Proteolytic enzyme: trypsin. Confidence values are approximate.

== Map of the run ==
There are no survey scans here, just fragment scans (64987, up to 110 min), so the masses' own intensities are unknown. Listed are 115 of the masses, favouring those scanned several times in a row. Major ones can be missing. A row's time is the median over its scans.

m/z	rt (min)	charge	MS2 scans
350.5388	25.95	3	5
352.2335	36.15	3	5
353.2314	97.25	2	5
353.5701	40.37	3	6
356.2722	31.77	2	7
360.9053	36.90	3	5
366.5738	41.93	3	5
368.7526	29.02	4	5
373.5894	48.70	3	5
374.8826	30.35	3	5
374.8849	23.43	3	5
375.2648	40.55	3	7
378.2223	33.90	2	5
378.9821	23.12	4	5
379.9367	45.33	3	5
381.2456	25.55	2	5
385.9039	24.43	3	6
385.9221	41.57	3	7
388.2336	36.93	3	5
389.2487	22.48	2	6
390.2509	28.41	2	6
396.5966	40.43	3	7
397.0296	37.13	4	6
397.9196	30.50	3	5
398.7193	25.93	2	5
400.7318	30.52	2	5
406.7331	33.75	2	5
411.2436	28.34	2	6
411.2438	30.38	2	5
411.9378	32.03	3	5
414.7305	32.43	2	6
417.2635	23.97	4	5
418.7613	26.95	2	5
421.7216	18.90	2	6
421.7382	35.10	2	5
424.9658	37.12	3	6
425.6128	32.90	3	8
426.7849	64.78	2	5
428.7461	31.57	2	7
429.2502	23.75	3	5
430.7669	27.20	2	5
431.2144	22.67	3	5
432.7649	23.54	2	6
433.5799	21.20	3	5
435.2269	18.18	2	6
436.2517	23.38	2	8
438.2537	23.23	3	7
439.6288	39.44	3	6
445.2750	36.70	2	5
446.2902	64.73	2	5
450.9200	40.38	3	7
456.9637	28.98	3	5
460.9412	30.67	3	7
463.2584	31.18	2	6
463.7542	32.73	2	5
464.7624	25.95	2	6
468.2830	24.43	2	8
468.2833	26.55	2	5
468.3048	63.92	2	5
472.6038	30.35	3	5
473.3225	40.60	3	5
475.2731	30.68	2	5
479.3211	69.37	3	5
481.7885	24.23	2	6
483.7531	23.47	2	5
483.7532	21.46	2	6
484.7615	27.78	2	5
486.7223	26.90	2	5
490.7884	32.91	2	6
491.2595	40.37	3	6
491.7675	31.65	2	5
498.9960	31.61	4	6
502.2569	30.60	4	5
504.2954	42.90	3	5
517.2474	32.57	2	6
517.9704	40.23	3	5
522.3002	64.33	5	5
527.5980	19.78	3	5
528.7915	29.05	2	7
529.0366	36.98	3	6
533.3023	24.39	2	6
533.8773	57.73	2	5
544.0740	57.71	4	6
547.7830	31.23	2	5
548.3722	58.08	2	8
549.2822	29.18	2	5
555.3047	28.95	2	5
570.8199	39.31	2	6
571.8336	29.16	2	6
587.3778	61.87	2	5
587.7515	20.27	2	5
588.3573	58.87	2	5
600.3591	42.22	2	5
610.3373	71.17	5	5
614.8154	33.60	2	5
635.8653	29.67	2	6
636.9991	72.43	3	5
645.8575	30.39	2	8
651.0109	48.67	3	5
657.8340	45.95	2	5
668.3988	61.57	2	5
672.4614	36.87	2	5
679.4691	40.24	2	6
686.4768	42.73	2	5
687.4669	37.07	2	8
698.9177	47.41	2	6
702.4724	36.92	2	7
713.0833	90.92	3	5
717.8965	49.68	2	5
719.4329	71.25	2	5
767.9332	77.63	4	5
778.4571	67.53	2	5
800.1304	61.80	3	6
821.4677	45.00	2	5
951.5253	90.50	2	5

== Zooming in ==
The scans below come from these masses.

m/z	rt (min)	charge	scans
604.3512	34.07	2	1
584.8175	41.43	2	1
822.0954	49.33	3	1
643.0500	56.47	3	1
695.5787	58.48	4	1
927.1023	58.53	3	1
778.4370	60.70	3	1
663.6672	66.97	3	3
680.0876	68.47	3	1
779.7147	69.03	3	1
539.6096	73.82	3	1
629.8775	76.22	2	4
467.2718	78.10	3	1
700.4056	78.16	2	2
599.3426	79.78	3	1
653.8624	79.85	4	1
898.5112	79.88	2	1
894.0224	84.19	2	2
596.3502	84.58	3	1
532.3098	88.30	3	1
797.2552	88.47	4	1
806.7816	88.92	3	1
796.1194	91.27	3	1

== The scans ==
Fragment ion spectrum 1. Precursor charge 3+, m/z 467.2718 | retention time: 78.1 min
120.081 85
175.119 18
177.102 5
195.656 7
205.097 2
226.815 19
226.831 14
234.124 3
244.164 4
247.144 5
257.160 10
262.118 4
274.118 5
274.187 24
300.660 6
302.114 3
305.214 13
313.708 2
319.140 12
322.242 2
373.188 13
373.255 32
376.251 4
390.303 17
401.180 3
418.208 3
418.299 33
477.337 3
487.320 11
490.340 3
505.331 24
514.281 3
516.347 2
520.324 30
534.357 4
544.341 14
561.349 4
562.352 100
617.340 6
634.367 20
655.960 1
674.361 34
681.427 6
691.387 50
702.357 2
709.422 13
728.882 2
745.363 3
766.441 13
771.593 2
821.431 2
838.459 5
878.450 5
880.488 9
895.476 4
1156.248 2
Peak labels:
y(1) +R	175.119
y(2) +V	274.187
y(3) +V	373.255
y(4) +F	520.324
y(5) +N	634.367
y(6) +G	691.387
y(7) +F	838.459
y(8) +G	895.476
b(1) +(tmtpro)-I	418.299
b(2) +S	505.331
b(3) +G	562.352
b(4) +F	709.422
b(5) +G	766.441
b(6) +N	880.488
y(2)-17	257.160
y(5)-17	617.340
y(6)-17	674.361
y(7)-17	821.431
y(8)-17	878.450
b(2)-18	487.320
b(3)-18	544.341
a(1)	390.303
a(2)	477.337
a(3)	534.357
a(4)	681.427
internal-GF-28	177.102
internal-GF	205.097
internal-NF-28	234.124
internal-FV	247.144
internal-NF	262.118
internal-FGN	319.140
internal-GNFV	418.208
imm. F	120.081
whole tag	305.214
Peptide candidates: {"(tmtpro)-ISGFGNFVVR": "99%"}

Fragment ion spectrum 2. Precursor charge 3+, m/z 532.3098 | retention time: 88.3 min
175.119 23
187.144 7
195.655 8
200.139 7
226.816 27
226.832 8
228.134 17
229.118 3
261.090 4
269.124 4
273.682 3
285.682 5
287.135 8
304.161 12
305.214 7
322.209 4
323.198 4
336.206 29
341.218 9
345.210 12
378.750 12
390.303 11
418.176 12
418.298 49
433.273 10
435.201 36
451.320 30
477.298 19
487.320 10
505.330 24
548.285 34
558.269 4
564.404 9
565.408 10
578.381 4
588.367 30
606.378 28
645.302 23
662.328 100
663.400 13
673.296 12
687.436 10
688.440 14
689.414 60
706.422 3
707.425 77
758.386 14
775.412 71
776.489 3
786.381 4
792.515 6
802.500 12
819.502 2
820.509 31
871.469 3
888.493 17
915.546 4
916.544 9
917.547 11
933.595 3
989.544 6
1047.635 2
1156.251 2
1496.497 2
Peak labels:
y(1) +R	175.119
y(2) +E	304.161
y(3) +M	435.201
y(4) +L	548.285
y(5) +N	662.328
y(6) +L	775.412
y(7) +L	888.493
y(8) +T	989.544
b(1) +(tmtpro)-I	418.298
b(2) +S	505.330
b(3) +T	606.378
b(4) +T	707.425
b(5) +L	820.509
b(6) +L	933.595
b(7) +N	1047.635
y(2)-17	287.135
y(3)-17	418.176
y(5)-17	645.302
y(6)-17	758.386
y(7)-17	871.469
b(2)-18	487.320
b(3)-18	588.367
b(4)-18	689.414
b(5)-18	802.500
a(1)	390.303
a(3)	578.381
a(5)	792.515
internal-LN-28	200.139
internal-LN	228.134
internal-ME	261.090
internal-LLN	341.218
whole tag	305.214
Peptide candidates: {"(tmtpro)-ISTTLLNLMER": "99%"}

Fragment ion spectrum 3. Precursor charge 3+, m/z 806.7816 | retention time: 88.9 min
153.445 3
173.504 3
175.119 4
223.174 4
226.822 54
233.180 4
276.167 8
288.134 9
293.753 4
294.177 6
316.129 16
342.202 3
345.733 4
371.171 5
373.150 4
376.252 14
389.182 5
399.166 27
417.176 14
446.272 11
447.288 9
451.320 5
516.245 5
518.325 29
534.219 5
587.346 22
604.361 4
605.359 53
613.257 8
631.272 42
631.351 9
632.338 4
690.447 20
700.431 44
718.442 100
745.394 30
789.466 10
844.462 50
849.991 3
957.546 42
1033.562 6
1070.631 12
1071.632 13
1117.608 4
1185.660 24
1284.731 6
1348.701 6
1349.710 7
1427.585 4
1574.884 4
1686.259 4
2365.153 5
Peak labels:
y(1) +R	175.119
y(2) +T	276.167
y(4) +GI	446.272
y(6) +NA	631.351
y(7) +N	745.394
y(8) +V	844.462
y(9) +L	957.546
y(10) +I	1070.631
y(11) +D	1185.660
y(12) +V	1284.731
b(1) +(tmtpro)-A	376.252
b(2) +A	447.288
b(3) +A	518.325
b(4) +S	605.359
b(5) +L	718.442
b(7) +PW(diox)	1033.562
b(10) +TVD	1348.701
b(12) +IL	1574.884
b(4)-18	587.346
b(5)-18	700.431
a(5)	690.447
internal-PW(diox)-28	288.134
internal-PW(diox)	316.129
internal-DIL	342.202
internal-PW(diox)T-18	399.166
internal-PW(diox)T	417.176
internal-SLPW(diox)	516.245
internal-W(diox)TVD	534.219
internal-PW(diox)TVD	631.272
y(10) isotope	1071.632
b(10) isotope	1349.710
Peptide candidates: {"(tmtpro)-AAASLPW(diox)TVDILVNNAGITR": "90%"}

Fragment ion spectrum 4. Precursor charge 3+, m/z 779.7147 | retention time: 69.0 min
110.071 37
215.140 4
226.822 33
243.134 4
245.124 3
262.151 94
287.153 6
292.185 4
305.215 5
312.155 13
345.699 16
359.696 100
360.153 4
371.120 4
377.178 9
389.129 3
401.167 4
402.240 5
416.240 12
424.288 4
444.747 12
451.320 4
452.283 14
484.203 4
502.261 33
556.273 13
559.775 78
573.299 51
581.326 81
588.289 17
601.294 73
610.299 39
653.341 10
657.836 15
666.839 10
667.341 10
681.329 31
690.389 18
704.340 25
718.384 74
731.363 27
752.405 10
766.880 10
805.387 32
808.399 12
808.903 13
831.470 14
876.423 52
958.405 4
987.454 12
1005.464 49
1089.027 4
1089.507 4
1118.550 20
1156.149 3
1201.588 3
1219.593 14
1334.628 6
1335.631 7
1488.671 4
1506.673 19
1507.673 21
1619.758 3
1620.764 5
Peak labels:
y(2) +SR	262.151
y(3) +D	377.178
y(5) +PV	573.299
y(5)^2+	287.153
y(6) +M	704.340
y(7) +T	805.387
y(8) +A	876.423
y(9) +E	1005.464
y(12) +DTL	1334.628
y(14) +GD	1506.673
y(15) +I	1619.758
b(1) +(tmtpro)-F	452.283
b(2) +E	581.326
b(3) +H	718.384
b(3)^2+	359.696
b(4) +I	831.470
b(4)^2+	416.240
b(5)^2+ +G	444.747
b(6)^2+ +D	502.261
b(7) +D	1118.550
b(7)^2+	559.775
b(8) +T	1219.593
b(8)^2+	610.299
b(9)^2+ +L	666.839
b(10)^2+ +E	731.363
b(11)^2+ +A	766.880
y(2)-17	245.124
y(3)-17	360.153
y(5)-17	556.273
y(9)-18	987.454
y(14)-18	1488.671
b(8)-18	1201.588
b(8)-18^2+	601.294
b(9)-18^2+	657.836
b(12)-18^2+	808.399
a(1)	424.288
a(3)	690.389
internal-TL	215.140
internal-LE	243.134
internal-PVD	312.155
internal-GDDT	389.129
internal-IGDD	401.167
imm. H	110.071
whole tag	305.215
b(9)^2+ isotope	667.341
b(12)-18^2+ isotope	808.903
y(12) isotope	1335.631
y(14) isotope	1507.673
y(15) isotope	1620.764
Peptide candidates: {"(tmtpro)-FEHIGDDTLEATMPVDSR": "99%"}

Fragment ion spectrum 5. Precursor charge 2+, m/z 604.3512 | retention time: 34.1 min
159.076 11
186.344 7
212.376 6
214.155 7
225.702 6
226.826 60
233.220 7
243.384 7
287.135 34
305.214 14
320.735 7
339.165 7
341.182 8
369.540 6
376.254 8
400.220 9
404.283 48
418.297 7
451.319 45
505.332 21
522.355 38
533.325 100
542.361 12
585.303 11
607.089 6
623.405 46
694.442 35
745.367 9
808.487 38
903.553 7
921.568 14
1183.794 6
Peak labels:
y(1) +K(tmtpro)	451.319
y(2) +A	522.355
y(3) +T	623.405
y(4) +A	694.442
y(5) +N	808.487
y(6) +L	921.568
b(2) +SA	159.076
b(3) +Q	287.135
b(4) +L	400.220
b(6) +NA	585.303
y(2)-17	505.332
y(6)-18	903.553
whole tag	305.214
Peptide candidates: {"SAQLNATAK(tmtpro)": "99%"}

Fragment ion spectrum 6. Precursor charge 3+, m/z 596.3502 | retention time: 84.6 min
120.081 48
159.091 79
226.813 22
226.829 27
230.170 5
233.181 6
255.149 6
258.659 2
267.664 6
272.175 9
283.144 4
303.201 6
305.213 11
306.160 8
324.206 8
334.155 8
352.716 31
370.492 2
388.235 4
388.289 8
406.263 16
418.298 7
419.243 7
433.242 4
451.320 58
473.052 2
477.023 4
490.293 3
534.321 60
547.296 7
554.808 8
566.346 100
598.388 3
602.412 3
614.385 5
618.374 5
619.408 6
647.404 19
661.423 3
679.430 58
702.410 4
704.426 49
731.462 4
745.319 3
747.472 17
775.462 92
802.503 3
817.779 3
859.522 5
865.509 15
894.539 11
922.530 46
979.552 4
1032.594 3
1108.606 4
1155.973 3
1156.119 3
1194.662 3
Peak labels:
y(1) +K(tmtpro)	451.320
y(2) +D	566.346
y(3) +L	679.430
y(4) +W	865.509
b(1) +(tmtpro)-T	406.263
b(2) +Q	534.321
b(3) +I	647.404
b(4) +G	704.426
b(5) +A	775.462
b(6) +F	922.530
b(7) +W	1108.606
y(3)-18	661.423
a(3)	619.408
a(5)	747.472
a(6)	894.539
internal-FW-28	306.160
internal-FW	334.155
imm. F	120.081
imm. W	159.091
whole tag	305.213
Peptide candidates: {"(tmtpro)-TQIGAFWLDK(tmtpro)": "99%"}

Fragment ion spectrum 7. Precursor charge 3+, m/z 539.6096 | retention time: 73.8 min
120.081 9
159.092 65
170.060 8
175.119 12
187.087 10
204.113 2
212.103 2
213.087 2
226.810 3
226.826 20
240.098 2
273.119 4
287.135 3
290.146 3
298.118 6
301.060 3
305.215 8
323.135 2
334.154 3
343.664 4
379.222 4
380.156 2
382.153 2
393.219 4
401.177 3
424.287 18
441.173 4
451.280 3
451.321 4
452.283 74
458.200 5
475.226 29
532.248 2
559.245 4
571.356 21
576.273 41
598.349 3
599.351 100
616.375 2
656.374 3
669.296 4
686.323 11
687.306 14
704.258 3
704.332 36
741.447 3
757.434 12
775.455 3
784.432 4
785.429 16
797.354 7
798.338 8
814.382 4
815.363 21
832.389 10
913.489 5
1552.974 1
Peak labels:
y(1) +R	175.119
y(2) +D	290.146
y(4) +GQ	475.226
y(5) +T	576.273
y(6) +Q	704.332
y(7) +Q	832.389
b(1) +(tmtpro)-F	452.283
b(2) +F	599.351
b(3) +W	785.429
b(4) +Q	913.489
y(2)-17	273.119
y(3)-17	401.177
y(4)-17	458.200
y(5)-17	559.245
y(6)-18	686.323
y(6)-17	687.306
y(6)-18^2+	343.664
y(7)-18	814.382
y(7)-17	815.363
a(1)	424.287
a(2)	571.356
a(3)	757.434
internal-QTG	287.135
internal-FW	334.154
imm. F	120.081
imm. W	159.092
whole tag	305.215
Peptide candidates: {"(tmtpro)-FFWQQTGQDR": "99%"}

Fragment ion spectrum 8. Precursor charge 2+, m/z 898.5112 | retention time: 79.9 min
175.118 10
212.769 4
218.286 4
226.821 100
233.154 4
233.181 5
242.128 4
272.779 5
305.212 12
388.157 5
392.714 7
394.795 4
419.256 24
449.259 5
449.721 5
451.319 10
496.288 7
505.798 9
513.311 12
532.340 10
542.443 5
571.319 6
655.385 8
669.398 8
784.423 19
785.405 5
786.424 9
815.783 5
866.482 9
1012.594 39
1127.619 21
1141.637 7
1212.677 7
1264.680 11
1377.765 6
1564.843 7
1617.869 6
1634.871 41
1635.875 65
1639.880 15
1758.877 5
Peak labels:
y(1) +R	175.118
y(5)	513.311
y(7) +AA	655.385
y(8) +M	786.424
y(10) +LL	1012.594
y(11) +D	1127.619
y(12) +H	1264.680
y(13) +L	1377.765
b(1) +(tmtpro)-N	419.256
b(2) +L	532.340
b(3) +H	669.398
b(4) +D	784.423
b(7) +LLM	1141.637
b(7)^2+	571.319
b(8) +A	1212.677
y(5)-17	496.288
whole tag	305.212
Peptide candidates: {"(tmtpro)-NLHDLLMAAPAGLR": "99%"}

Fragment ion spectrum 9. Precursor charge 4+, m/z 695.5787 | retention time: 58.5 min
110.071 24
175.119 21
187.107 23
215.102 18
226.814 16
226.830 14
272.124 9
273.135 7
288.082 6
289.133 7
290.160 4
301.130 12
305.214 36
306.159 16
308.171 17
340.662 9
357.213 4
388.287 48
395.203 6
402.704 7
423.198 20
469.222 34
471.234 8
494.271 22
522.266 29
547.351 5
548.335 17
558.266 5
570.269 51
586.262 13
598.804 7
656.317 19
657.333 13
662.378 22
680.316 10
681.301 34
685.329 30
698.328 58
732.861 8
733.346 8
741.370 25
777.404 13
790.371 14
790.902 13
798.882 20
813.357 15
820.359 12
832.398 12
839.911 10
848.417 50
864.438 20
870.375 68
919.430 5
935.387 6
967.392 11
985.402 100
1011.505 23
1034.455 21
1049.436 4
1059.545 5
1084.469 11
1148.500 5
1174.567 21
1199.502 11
Peak labels:
y(1) +R	175.119
y(2) +M	306.159
y(3) +Y	469.222
y(4) +T	570.269
y(5) +Q	698.328
y(6) +D	813.357
y(7) +G	870.375
y(8) +D	985.402
y(9) +V	1084.469
y(10) +D	1199.502
b(2) +VD	215.102
b(3) +G	272.124
b(5) +LH	522.266
b(6) +Y	685.329
b(7) +F	832.398
b(8) +S	919.430
b(9) +D	1034.455
b(10) +N	1148.500
b(11)^2+ +K(tmtpro)	790.902
b(12)^2+ +D	848.417
b(15)^3+ +VDG	656.317
y(2)-17	289.133
y(5)-18	680.316
y(5)-17	681.301
y(5)-18^2+	340.662
y(8)-18	967.392
b(12)-17^2+	839.911
a(2)	187.107
a(5)	494.271
a(6)	657.333
internal-HY-28	273.135
internal-DGD	288.082
internal-HY	301.130
internal-GLH	308.171
internal-DGLH	423.198
internal-GLHY	471.234
internal-NK(tmtpro)	547.351
internal-K(tmtpro)D	548.335
internal-DNK(tmtpro)	662.378
internal-DNK(tmtpro)D	777.404
imm. H	110.071
whole tag	305.214
Peptide candidates: {"VDGLHYFSDNK(tmtpro)DVDGDQTYMR": "99%"}

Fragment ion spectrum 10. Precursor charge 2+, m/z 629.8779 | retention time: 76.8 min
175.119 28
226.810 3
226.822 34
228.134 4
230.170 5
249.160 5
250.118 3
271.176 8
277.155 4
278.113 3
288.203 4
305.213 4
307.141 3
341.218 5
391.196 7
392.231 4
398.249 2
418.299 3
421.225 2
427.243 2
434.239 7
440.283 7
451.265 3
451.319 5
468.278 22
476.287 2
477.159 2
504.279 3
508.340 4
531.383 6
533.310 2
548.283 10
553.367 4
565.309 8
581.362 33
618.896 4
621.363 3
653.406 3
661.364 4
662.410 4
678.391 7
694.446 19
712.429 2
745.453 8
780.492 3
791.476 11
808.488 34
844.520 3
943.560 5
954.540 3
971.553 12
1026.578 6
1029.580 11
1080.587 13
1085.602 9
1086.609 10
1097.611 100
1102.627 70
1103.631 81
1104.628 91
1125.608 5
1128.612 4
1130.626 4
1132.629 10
Peak labels:
y(1) +R	175.119
y(2) +L	288.203
y(3) +Y	451.265
y(4) +N	565.309
y(5) +I	678.391
y(6) +I	791.476
b(1) +(tmtpro)-Y	468.278
b(2) +I	581.362
b(3) +I	694.446
b(4) +N	808.488
b(5) +Y	971.553
y(2)-17	271.176
y(3)-17	434.239
y(4)-17	548.283
y(5)-17	661.364
a(1)	440.283
a(2)	553.367
a(4)	780.492
a(5)	943.560
precursor-17^2+	621.363
internal-IIN	341.218
internal-INY	391.196
internal-IINY	504.279
whole tag	305.213
Peptide candidates: {"(tmtpro)-YIINYLR": "99%"}

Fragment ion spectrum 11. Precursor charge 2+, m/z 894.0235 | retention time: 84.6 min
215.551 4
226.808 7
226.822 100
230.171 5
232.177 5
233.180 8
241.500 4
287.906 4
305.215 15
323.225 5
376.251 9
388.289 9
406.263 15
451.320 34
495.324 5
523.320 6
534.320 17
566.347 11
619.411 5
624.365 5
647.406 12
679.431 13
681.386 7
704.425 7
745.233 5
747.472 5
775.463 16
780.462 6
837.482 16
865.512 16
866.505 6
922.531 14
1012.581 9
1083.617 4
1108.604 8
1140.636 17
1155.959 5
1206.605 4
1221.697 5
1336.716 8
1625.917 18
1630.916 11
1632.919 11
The same neutral mass as scan 6, in a different charge state and at about the same time. Recurring here: scan 6's b(4), b(5), b(6), b(7), y(1), y(2), y(3) and y(4).
Peak labels:
y(1) +K(tmtpro)	451.320
y(2) +D	566.347
y(3) +L	679.431
y(4) +W	865.512
y(5) +F	1012.581
y(6) +A	1083.617
y(7) +G	1140.636
b(1) +(tmtpro)-T	406.263
b(2) +Q	534.320
b(3) +I	647.406
b(4) +G	704.425
b(5) +A	775.463
b(6) +F	922.531
b(7) +W	1108.604
b(8) +L	1221.697
b(9) +D	1336.716
a(3)	619.411
a(5)	747.472
whole tag	305.215
Peptide candidates: {"(tmtpro)-TQIGAFWLDK(tmtpro)": "99%"}

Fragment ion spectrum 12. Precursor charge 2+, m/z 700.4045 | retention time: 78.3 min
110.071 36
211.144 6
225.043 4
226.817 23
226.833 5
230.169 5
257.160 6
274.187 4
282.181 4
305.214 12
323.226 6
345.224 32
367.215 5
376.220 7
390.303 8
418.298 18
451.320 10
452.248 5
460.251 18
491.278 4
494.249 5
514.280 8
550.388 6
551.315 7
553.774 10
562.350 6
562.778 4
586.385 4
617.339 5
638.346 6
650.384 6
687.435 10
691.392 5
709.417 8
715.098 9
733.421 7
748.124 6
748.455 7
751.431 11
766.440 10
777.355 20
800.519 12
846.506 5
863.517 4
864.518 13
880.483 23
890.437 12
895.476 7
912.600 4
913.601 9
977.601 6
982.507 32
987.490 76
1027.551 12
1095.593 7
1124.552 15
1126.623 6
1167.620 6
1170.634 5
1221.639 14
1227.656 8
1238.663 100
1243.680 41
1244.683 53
The same neutral mass as scan 1, in a different charge state and at about the same time. Recurring here: scan 1's b(1), b(3), b(4), b(5), b(6), y(2), y(6) and y(8).
Peak labels:
y(2) +VR	274.187
y(6)	691.392
y(8) +GF	895.476
y(9) +S	982.507
b(1) +(tmtpro)-I	418.298
b(3) +SG	562.350
b(4) +F	709.417
b(5) +G	766.440
b(6) +N	880.483
b(7) +F	1027.551
b(8) +V	1126.623
y(2)-17	257.160
y(5)-17	617.339
a(1)	390.303
whole tag	305.214
Peptide candidates: {"(tmtpro)-ISGFGNFVVR": "99%"}
Further peaks fit a co-eluting peptide: (tmtpro)-M(ox)VVTLIHPIAMDDGLR, charge 3, m/z 701.05; its peaks: y(3) 345.224, y(4) 460.251, b(2) 551.315, b(3) 650.384, b(4) 751.431, y(7) 777.355, b(5) 864.518, y(8) 890.437, b(6) 977.601, y(9) 987.490, y(10) 1124.552

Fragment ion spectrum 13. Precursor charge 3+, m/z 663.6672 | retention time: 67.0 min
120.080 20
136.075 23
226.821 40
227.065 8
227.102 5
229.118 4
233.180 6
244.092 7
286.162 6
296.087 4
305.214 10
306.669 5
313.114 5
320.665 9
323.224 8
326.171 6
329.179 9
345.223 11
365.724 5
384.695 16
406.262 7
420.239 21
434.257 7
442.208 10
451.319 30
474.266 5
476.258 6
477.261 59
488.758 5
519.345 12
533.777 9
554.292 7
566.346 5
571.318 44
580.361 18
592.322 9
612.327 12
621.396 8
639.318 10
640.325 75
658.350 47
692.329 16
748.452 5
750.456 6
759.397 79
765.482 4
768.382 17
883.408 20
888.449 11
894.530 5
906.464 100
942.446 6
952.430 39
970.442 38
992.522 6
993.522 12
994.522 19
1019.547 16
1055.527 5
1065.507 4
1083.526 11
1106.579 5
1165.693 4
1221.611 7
Peak labels:
y(3) +VAR	345.223
y(4) +E	474.266
y(5) +P	571.318
y(5)^2+	286.162
y(6) +S	658.350
y(7) +T	759.397
y(8) +F	906.464
y(9) +L	1019.547
y(10) +S	1106.579
y(11) +D	1221.611
b(1) +(tmtpro)-N(deam)	420.239
b(2) +G	477.261
b(3) +Y	640.325
b(4) +Q	768.382
b(5) +D	883.408
b(6) +S	970.442
b(7) +L	1083.526
y(5)-17	554.292
y(8)-18	888.449
b(6)-18	952.430
b(7)-18	1065.507
a(3)	612.327
a(6)	942.446
a(7)	1055.527
internal-PE	227.102
internal-EV	229.118
internal-QD	244.092
internal-PEV	326.171
imm. F	120.080
imm. Y	136.075
whole tag	305.214
Peptide candidates: {"(tmtpro)-N(deam)GYQDSLFTSPEVAR": "99%"}

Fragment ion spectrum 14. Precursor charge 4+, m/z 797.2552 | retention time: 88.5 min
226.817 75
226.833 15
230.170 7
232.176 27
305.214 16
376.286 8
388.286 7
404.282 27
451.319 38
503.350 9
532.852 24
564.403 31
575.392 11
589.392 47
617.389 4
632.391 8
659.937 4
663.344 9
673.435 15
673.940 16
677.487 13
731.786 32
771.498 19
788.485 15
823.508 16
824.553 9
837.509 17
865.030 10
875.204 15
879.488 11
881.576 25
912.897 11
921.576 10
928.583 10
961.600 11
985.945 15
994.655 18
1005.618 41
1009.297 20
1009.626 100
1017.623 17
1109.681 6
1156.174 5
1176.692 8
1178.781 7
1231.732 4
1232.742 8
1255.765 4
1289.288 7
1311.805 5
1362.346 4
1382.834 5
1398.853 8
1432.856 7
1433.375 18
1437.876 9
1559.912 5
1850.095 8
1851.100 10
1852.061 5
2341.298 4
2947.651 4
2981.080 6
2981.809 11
Peak labels:
y(1) +K(tmtpro)	451.319
y(2) +L	564.403
y(3) +I	677.487
y(4) +F	824.553
y(5) +G	881.576
y(6) +I	994.655
y(7) +D	1109.681
y(8)^2+ +K(tmtpro)	771.498
b(1) +(tmtpro)-V	404.282
b(2) +V	503.350
b(3) +E	632.391
b(4)^2+ +K(tmtpro)	532.852
b(5)^2+ +L	589.392
b(7)^2+ +PA	673.435
b(16)^2+	1311.805
a(1)	376.286
whole tag	305.214
b(7)^2+ isotope	673.940
Peptide candidates: {"(tmtpro)-VVEK(tmtpro)LPAIADK(tmtpro)DIGFILK(tmtpro)": "99%"}

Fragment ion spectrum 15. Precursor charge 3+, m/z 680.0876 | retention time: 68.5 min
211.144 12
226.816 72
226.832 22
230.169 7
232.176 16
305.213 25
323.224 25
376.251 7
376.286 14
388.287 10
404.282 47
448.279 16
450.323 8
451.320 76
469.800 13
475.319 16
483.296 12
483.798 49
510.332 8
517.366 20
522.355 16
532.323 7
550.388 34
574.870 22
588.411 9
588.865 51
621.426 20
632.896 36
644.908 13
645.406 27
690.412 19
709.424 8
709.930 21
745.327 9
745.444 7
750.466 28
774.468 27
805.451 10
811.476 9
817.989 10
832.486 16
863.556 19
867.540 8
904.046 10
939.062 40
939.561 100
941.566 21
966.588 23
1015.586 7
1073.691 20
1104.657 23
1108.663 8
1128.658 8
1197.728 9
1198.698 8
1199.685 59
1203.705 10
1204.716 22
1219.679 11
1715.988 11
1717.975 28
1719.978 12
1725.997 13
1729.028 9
Peak labels:
y(1) +K(tmtpro)	451.320
y(2) +A	522.355
y(4) +YF	832.486
y(5)^2+ +K(tmtpro)	632.896
y(6)^2+ +D	690.412
y(9)^2+ +ALA	817.989
b(1) +(tmtpro)-V	404.282
b(2) +A	475.319
b(5) +LAD	774.468
a(1)	376.286
whole tag	305.213
Peptide candidates: {"(tmtpro)-VALADK(tmtpro)YFAK(tmtpro)": "99%"}

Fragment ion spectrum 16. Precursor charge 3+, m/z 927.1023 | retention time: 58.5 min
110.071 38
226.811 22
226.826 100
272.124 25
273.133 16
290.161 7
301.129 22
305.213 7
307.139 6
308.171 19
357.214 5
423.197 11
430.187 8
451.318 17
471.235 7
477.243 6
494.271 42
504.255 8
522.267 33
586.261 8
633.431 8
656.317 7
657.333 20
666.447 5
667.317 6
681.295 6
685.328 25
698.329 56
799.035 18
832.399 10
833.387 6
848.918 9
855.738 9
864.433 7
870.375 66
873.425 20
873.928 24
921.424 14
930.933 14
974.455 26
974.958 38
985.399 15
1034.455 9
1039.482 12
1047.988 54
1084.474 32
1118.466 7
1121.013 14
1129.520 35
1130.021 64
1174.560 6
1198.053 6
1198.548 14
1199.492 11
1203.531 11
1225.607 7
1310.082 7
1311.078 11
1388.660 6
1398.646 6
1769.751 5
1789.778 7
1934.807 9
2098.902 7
Same neutral mass as scan 9, in a different charge state and at about the same time. Shared peaks include scan 9's b(6), b(7), b(9), y(5), y(7), y(8), y(9) and y(10).
Peak labels:
y(5)	698.329
y(7) +GD	870.375
y(8) +D	985.399
y(9) +V	1084.474
y(10) +D	1199.492
y(12)^2+ +NK(tmtpro)	873.425
y(13)^2+ +D	930.933
y(14)^2+ +S	974.455
y(15)^2+ +F	1047.988
y(16)^2+ +Y	1129.520
y(17)^2+ +H	1198.053
y(19)^3+ +GL	855.738
b(3) +VDG	272.124
b(5) +LH	522.267
b(6) +Y	685.328
b(7) +F	832.399
b(9) +SD	1034.455
y(5)-17	681.295
y(15)-17^2+	1039.482
y(16)-17^2+	1121.013
b(5)-18	504.255
b(6)-18	667.317
a(5)	494.271
a(6)	657.333
precursor-17^3+	921.424
internal-HY-28	273.133
internal-HY	301.129
internal-GLH	308.171
internal-DGLH	423.197
internal-GLHY	471.235
imm. H	110.071
whole tag	305.213
y(12)^2+ isotope	873.928
y(14)^2+ isotope	974.958
y(16)^2+ isotope	1130.021
y(17)^2+ isotope	1198.548
Peptide candidates: {"VDGLHYFSDNK(tmtpro)DVDGDQTYMR": "99%"}

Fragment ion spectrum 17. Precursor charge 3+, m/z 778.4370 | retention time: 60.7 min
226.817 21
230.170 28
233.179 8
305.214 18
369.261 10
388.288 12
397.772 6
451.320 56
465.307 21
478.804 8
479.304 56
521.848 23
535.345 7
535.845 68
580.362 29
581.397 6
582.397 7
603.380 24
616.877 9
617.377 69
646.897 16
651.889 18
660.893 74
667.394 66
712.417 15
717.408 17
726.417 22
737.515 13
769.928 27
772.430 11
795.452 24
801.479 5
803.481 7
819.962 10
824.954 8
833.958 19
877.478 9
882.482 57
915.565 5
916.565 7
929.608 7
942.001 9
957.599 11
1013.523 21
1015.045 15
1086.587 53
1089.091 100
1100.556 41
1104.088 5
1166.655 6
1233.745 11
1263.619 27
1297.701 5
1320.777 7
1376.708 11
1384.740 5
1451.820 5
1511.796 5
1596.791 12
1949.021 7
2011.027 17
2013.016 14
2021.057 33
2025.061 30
Peak labels:
y(1) +K(tmtpro)	451.320
y(2) +E	580.362
y(3) +S	667.394
y(4) +Q	795.452
y(5) +S	882.482
y(6) +M	1013.523
y(7) +S	1100.556
y(8) +Y	1263.619
y(9) +L	1376.708
y(11) +GY	1596.791
b(1) +(tmtpro)-K(tmtpro)	737.515
b(1)^2+	369.261
b(2)^2+ +G	397.772
b(3) +Y	957.599
b(3)^2+	479.304
b(4)^2+ +L	535.845
b(5) +Y	1233.745
b(5)^2+	617.377
b(6) +S	1320.777
b(6)^2+	660.893
b(7) +M	1451.820
b(7)^2+	726.417
b(8)^2+ +S	769.928
b(9)^2+ +Q	833.958
b(10)^2+ +S	877.478
b(11)^2+ +E	942.001
b(6)-18^2+	651.889
b(7)-18^2+	717.408
b(9)-18^2+	824.954
a(3)	929.608
precursor-18^3+	772.430
whole tag	305.214
Peptide candidates: {"(tmtpro)-K(tmtpro)GYLYSMSQSEK(tmtpro)": "99%"}

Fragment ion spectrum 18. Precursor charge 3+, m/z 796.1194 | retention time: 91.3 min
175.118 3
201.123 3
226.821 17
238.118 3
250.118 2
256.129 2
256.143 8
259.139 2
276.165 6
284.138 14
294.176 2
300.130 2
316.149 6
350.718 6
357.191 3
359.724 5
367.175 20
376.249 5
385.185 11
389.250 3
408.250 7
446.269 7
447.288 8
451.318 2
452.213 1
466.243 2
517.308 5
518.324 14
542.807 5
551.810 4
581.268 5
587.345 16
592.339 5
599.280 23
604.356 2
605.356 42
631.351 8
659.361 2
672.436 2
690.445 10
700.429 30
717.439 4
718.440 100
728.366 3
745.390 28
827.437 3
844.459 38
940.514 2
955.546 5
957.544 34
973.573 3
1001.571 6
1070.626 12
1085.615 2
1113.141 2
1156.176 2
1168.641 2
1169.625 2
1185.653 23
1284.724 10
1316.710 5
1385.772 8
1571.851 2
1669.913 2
Against scan 3, the neutral mass is about 31.99 Da lighter. The peaks in common include scan 3's y(4), y(6), y(7), y(8), y(9), y(10), y(11) and y(12). Moved by the same mass: scan 3's b(7) to 1001.571, b(10) to 1316.710.
Peak labels:
y(1) +R	175.118
y(2) +T	276.165
y(3) +I	389.250
y(4) +G	446.269
y(5) +A	517.308
y(6) +N	631.351
y(7) +N	745.390
y(8) +V	844.459
y(9) +L	957.544
y(10) +I	1070.626
y(11) +D	1185.653
y(12) +V	1284.724
y(13) +T	1385.772
y(14) +W	1571.851
b(1) +(tmtpro)-A	376.249
b(2) +A	447.288
b(3) +A	518.324
b(4) +S	605.356
b(5) +L	718.440
b(7) +PW	1001.571
b(10) +TVD	1316.710
y(2)-17	259.139
y(7)-17	728.366
y(8)-17	827.437
y(9)-17	940.514
b(4)-18	587.345
b(5)-18	700.429
a(5)	690.445
a(7)	973.573
internal-SL	201.123
internal-PW-28	256.143
internal-PW	284.138
internal-NNA	300.130
internal-TVD	316.149
internal-PWT-18	367.175
internal-PWT	385.185
internal-PWTVD	599.280
Peptide candidates: {"(tmtpro)-AAASLPWTVDILVNNAGITR": "99%"}

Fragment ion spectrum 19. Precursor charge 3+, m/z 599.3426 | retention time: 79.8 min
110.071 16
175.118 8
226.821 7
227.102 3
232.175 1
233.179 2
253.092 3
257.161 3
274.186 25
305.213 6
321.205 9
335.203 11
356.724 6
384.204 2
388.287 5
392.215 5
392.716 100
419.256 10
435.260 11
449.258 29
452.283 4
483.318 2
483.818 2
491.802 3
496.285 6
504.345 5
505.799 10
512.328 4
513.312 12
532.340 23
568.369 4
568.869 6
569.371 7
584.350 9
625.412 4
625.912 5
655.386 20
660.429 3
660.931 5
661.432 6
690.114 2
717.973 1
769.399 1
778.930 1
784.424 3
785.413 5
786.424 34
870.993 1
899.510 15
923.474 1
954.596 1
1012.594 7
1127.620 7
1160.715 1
Same neutral mass as scan 8, at another charge and at about the same time. The peaks in common include scan 8's b(2), b(4), y(1), y(5), y(7), y(8), y(10) and y(11).
Peak labels:
y(1) +R	175.118
y(5)	513.312
y(5)^2+	257.161
y(6) +A	584.350
y(7) +A	655.386
y(8) +M	786.424
y(9) +L	899.510
y(10) +L	1012.594
y(11) +D	1127.620
b(1) +(tmtpro)-N	419.256
b(2) +L	532.340
b(3)^2+ +H	335.203
b(4) +D	784.424
b(4)^2+	392.716
b(5)^2+ +L	449.258
b(6)^2+ +L	505.799
y(5)-17	496.285
y(8)-17	769.399
b(4)-17^2+	384.204
a(2)	504.345
internal-HD	253.092
imm. H	110.071
whole tag	305.213
Peptide candidates: {"(tmtpro)-NLHDLLMAAPAGLR": "99%"}

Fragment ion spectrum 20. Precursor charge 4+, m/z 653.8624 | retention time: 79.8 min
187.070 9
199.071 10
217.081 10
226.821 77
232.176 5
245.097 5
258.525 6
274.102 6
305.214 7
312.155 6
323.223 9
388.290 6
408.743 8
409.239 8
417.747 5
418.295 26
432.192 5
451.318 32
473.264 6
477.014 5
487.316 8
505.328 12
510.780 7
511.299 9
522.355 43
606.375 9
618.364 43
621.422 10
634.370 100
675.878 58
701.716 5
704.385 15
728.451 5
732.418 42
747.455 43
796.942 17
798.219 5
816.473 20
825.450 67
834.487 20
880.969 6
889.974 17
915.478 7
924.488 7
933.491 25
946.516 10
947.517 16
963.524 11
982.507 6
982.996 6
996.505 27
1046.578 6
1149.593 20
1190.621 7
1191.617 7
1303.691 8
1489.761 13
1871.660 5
Peak labels:
y(1) +K(tmtpro)	451.318
y(2) +A	522.355
y(3) +V	621.422
y(6)^2+ +RDE	511.299
y(8)^2+ +TL	618.364
y(9)^2+ +D	675.878
y(10)^2+ +I	732.418
y(11)^2+ +Q(deam)	796.942
y(12)^2+ +G	825.450
y(13)^2+ +E	889.974
y(14)^2+ +S	933.491
b(1) +(tmtpro)-I	418.295
b(2) +S	505.328
b(3) +E	634.370
b(4) +L	747.455
b(5) +S	834.487
b(6) +E	963.524
b(8) +GQ(deam)	1149.593
b(15)^2+	996.505
y(13)-18^2+	880.969
y(14)-18^2+	924.488
b(2)-18	487.316
b(5)-18	816.473
a(3)	606.375
internal-EG	187.070
internal-SE-18	199.071
internal-SE	217.081
internal-SEG	274.102
whole tag	305.214
Peptide candidates: {"(tmtpro)-ISELSEGQ(deam)IDTLRDEVAK(tmtpro)": "99%"}

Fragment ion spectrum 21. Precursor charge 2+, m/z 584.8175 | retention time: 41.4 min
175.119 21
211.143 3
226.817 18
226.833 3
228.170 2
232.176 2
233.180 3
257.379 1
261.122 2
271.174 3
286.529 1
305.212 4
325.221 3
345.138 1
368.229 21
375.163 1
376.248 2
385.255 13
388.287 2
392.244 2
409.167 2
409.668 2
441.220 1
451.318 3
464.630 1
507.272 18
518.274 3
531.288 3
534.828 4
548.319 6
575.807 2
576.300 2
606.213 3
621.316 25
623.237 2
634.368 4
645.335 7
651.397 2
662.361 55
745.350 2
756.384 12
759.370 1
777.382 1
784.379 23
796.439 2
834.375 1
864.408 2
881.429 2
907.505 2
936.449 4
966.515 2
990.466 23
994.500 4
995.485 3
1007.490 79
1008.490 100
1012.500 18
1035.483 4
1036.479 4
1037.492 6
Peak labels:
y(1) +R	175.119
y(3) +PL	385.255
y(4) +Y	548.319
y(5) +N	662.361
y(6) +D	777.382
b(1) +(tmtpro)-S	392.244
b(2) +D	507.272
b(3) +N	621.316
b(4) +Y	784.379
b(5) +P	881.429
y(2)-17	271.174
y(3)-17	368.229
y(4)-17	531.288
y(5)-17	645.335
y(6)-18	759.370
b(5)-17	864.408
a(4)	756.384
precursor-18^2+	575.807
precursor-17^2+	576.300
internal-NYP	375.163
whole tag	305.212
Peptide candidates: {"(tmtpro)-SDNYPLR": "99%"}

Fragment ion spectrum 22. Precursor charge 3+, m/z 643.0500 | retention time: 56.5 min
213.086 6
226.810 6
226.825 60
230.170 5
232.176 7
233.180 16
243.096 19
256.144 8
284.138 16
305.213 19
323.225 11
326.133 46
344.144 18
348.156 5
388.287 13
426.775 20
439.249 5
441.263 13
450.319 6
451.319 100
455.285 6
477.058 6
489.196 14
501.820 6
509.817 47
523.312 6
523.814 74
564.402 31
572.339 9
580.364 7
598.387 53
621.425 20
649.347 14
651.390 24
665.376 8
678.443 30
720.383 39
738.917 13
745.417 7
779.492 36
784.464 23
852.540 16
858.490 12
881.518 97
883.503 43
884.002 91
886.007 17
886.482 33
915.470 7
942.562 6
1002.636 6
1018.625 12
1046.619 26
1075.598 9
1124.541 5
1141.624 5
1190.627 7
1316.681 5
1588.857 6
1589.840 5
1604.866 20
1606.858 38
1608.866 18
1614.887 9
Peak labels:
y(1) +K(tmtpro)	451.319
y(2) +F	598.387
y(3) +W	784.464
y(4) +P	881.518
y(4)^2+	441.263
y(6) +GH	1075.598
y(7) +D	1190.627
b(2) +(tmtpro)-K(tmtpro)D	852.540
b(2)^2+	426.775
b(3)^2+ +G	455.285
b(4) +H	1046.619
b(4)^2+	523.814
b(5)^2+ +P	572.339
b(6)^2+ +W	665.376
b(7)^2+ +F	738.917
a(4)	1018.625
whole tag	305.213
Peptide candidates: {"(tmtpro)-K(tmtpro)DGHPWFK(tmtpro)": "99%"}

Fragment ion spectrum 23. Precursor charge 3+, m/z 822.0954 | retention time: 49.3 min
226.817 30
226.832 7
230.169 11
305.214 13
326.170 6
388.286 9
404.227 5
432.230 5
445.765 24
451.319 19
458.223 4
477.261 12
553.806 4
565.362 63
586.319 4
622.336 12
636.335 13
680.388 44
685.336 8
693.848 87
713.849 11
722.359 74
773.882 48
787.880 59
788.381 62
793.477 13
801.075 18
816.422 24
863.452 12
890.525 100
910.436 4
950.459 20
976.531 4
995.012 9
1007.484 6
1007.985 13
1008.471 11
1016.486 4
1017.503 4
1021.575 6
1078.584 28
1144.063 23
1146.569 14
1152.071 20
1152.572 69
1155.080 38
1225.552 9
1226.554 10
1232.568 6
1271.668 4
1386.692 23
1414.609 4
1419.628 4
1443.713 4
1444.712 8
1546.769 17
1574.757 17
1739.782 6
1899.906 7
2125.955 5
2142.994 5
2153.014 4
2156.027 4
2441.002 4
Peak labels:
y(1) +K(tmtpro)	451.319
y(2) +N	565.362
y(3) +D	680.388
y(4) +L	793.477
y(5) +P	890.525
y(5)^2+	445.765
y(6) +M	1021.575
y(7) +G	1078.584
b(2) +(tmtpro)-GD	477.261
b(5) +RTE	863.452
b(5)^2+	432.230
b(6) +I	976.531
b(9) +GTH	1271.668
b(9)^2+	636.335
b(10) +D	1386.692
b(10)^2+	693.848
b(11) +G	1443.713
b(11)^2+	722.359
b(12) +M	1574.757
b(12)^2+	787.880
b(15) +PLD	1899.906
b(15)^2+	950.459
b(16)^2+ +N	1007.484
b(10)-17^2+	685.336
b(11)-17^2+	713.849
precursor-17^3+	816.422
internal-PLD	326.170
whole tag	305.214
b(12)^2+ isotope	788.381
Peptide candidates: {"(tmtpro)-GDRTEIGTHDGMPLDNK(tmtpro)": "99%"}

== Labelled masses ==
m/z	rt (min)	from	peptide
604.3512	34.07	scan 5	SAQLNATAK(tmtpro)
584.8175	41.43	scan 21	(tmtpro)-SDNYPLR
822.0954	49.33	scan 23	(tmtpro)-GDRTEIGTHDGMPLDNK(tmtpro)
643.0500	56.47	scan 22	(tmtpro)-K(tmtpro)DGHPWFK(tmtpro)
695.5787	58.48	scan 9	VDGLHYFSDNK(tmtpro)DVDGDQTYMR
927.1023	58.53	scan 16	VDGLHYFSDNK(tmtpro)DVDGDQTYMR
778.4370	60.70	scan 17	(tmtpro)-K(tmtpro)GYLYSMSQSEK(tmtpro)
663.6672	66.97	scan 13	(tmtpro)-N(deam)GYQDSLFTSPEVAR
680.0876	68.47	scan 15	(tmtpro)-VALADK(tmtpro)YFAK(tmtpro)
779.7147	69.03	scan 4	(tmtpro)-FEHIGDDTLEATMPVDSR
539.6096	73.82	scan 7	(tmtpro)-FFWQQTGQDR
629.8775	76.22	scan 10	(tmtpro)-YIINYLR
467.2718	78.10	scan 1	(tmtpro)-ISGFGNFVVR
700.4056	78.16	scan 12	(tmtpro)-ISGFGNFVVR
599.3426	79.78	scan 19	(tmtpro)-NLHDLLMAAPAGLR
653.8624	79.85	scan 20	(tmtpro)-ISELSEGQ(deam)IDTLRDEVAK(tmtpro)
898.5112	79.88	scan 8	(tmtpro)-NLHDLLMAAPAGLR
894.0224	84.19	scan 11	(tmtpro)-TQIGAFWLDK(tmtpro)
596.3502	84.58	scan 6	(tmtpro)-TQIGAFWLDK(tmtpro)
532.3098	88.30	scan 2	(tmtpro)-ISTTLLNLMER
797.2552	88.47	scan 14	(tmtpro)-VVEK(tmtpro)LPAIADK(tmtpro)DIGFILK(tmtpro)
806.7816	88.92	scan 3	(tmtpro)-AAASLPW(diox)TVDILVNNAGITR
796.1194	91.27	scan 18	(tmtpro)-AAASLPWTVDILVNNAGITR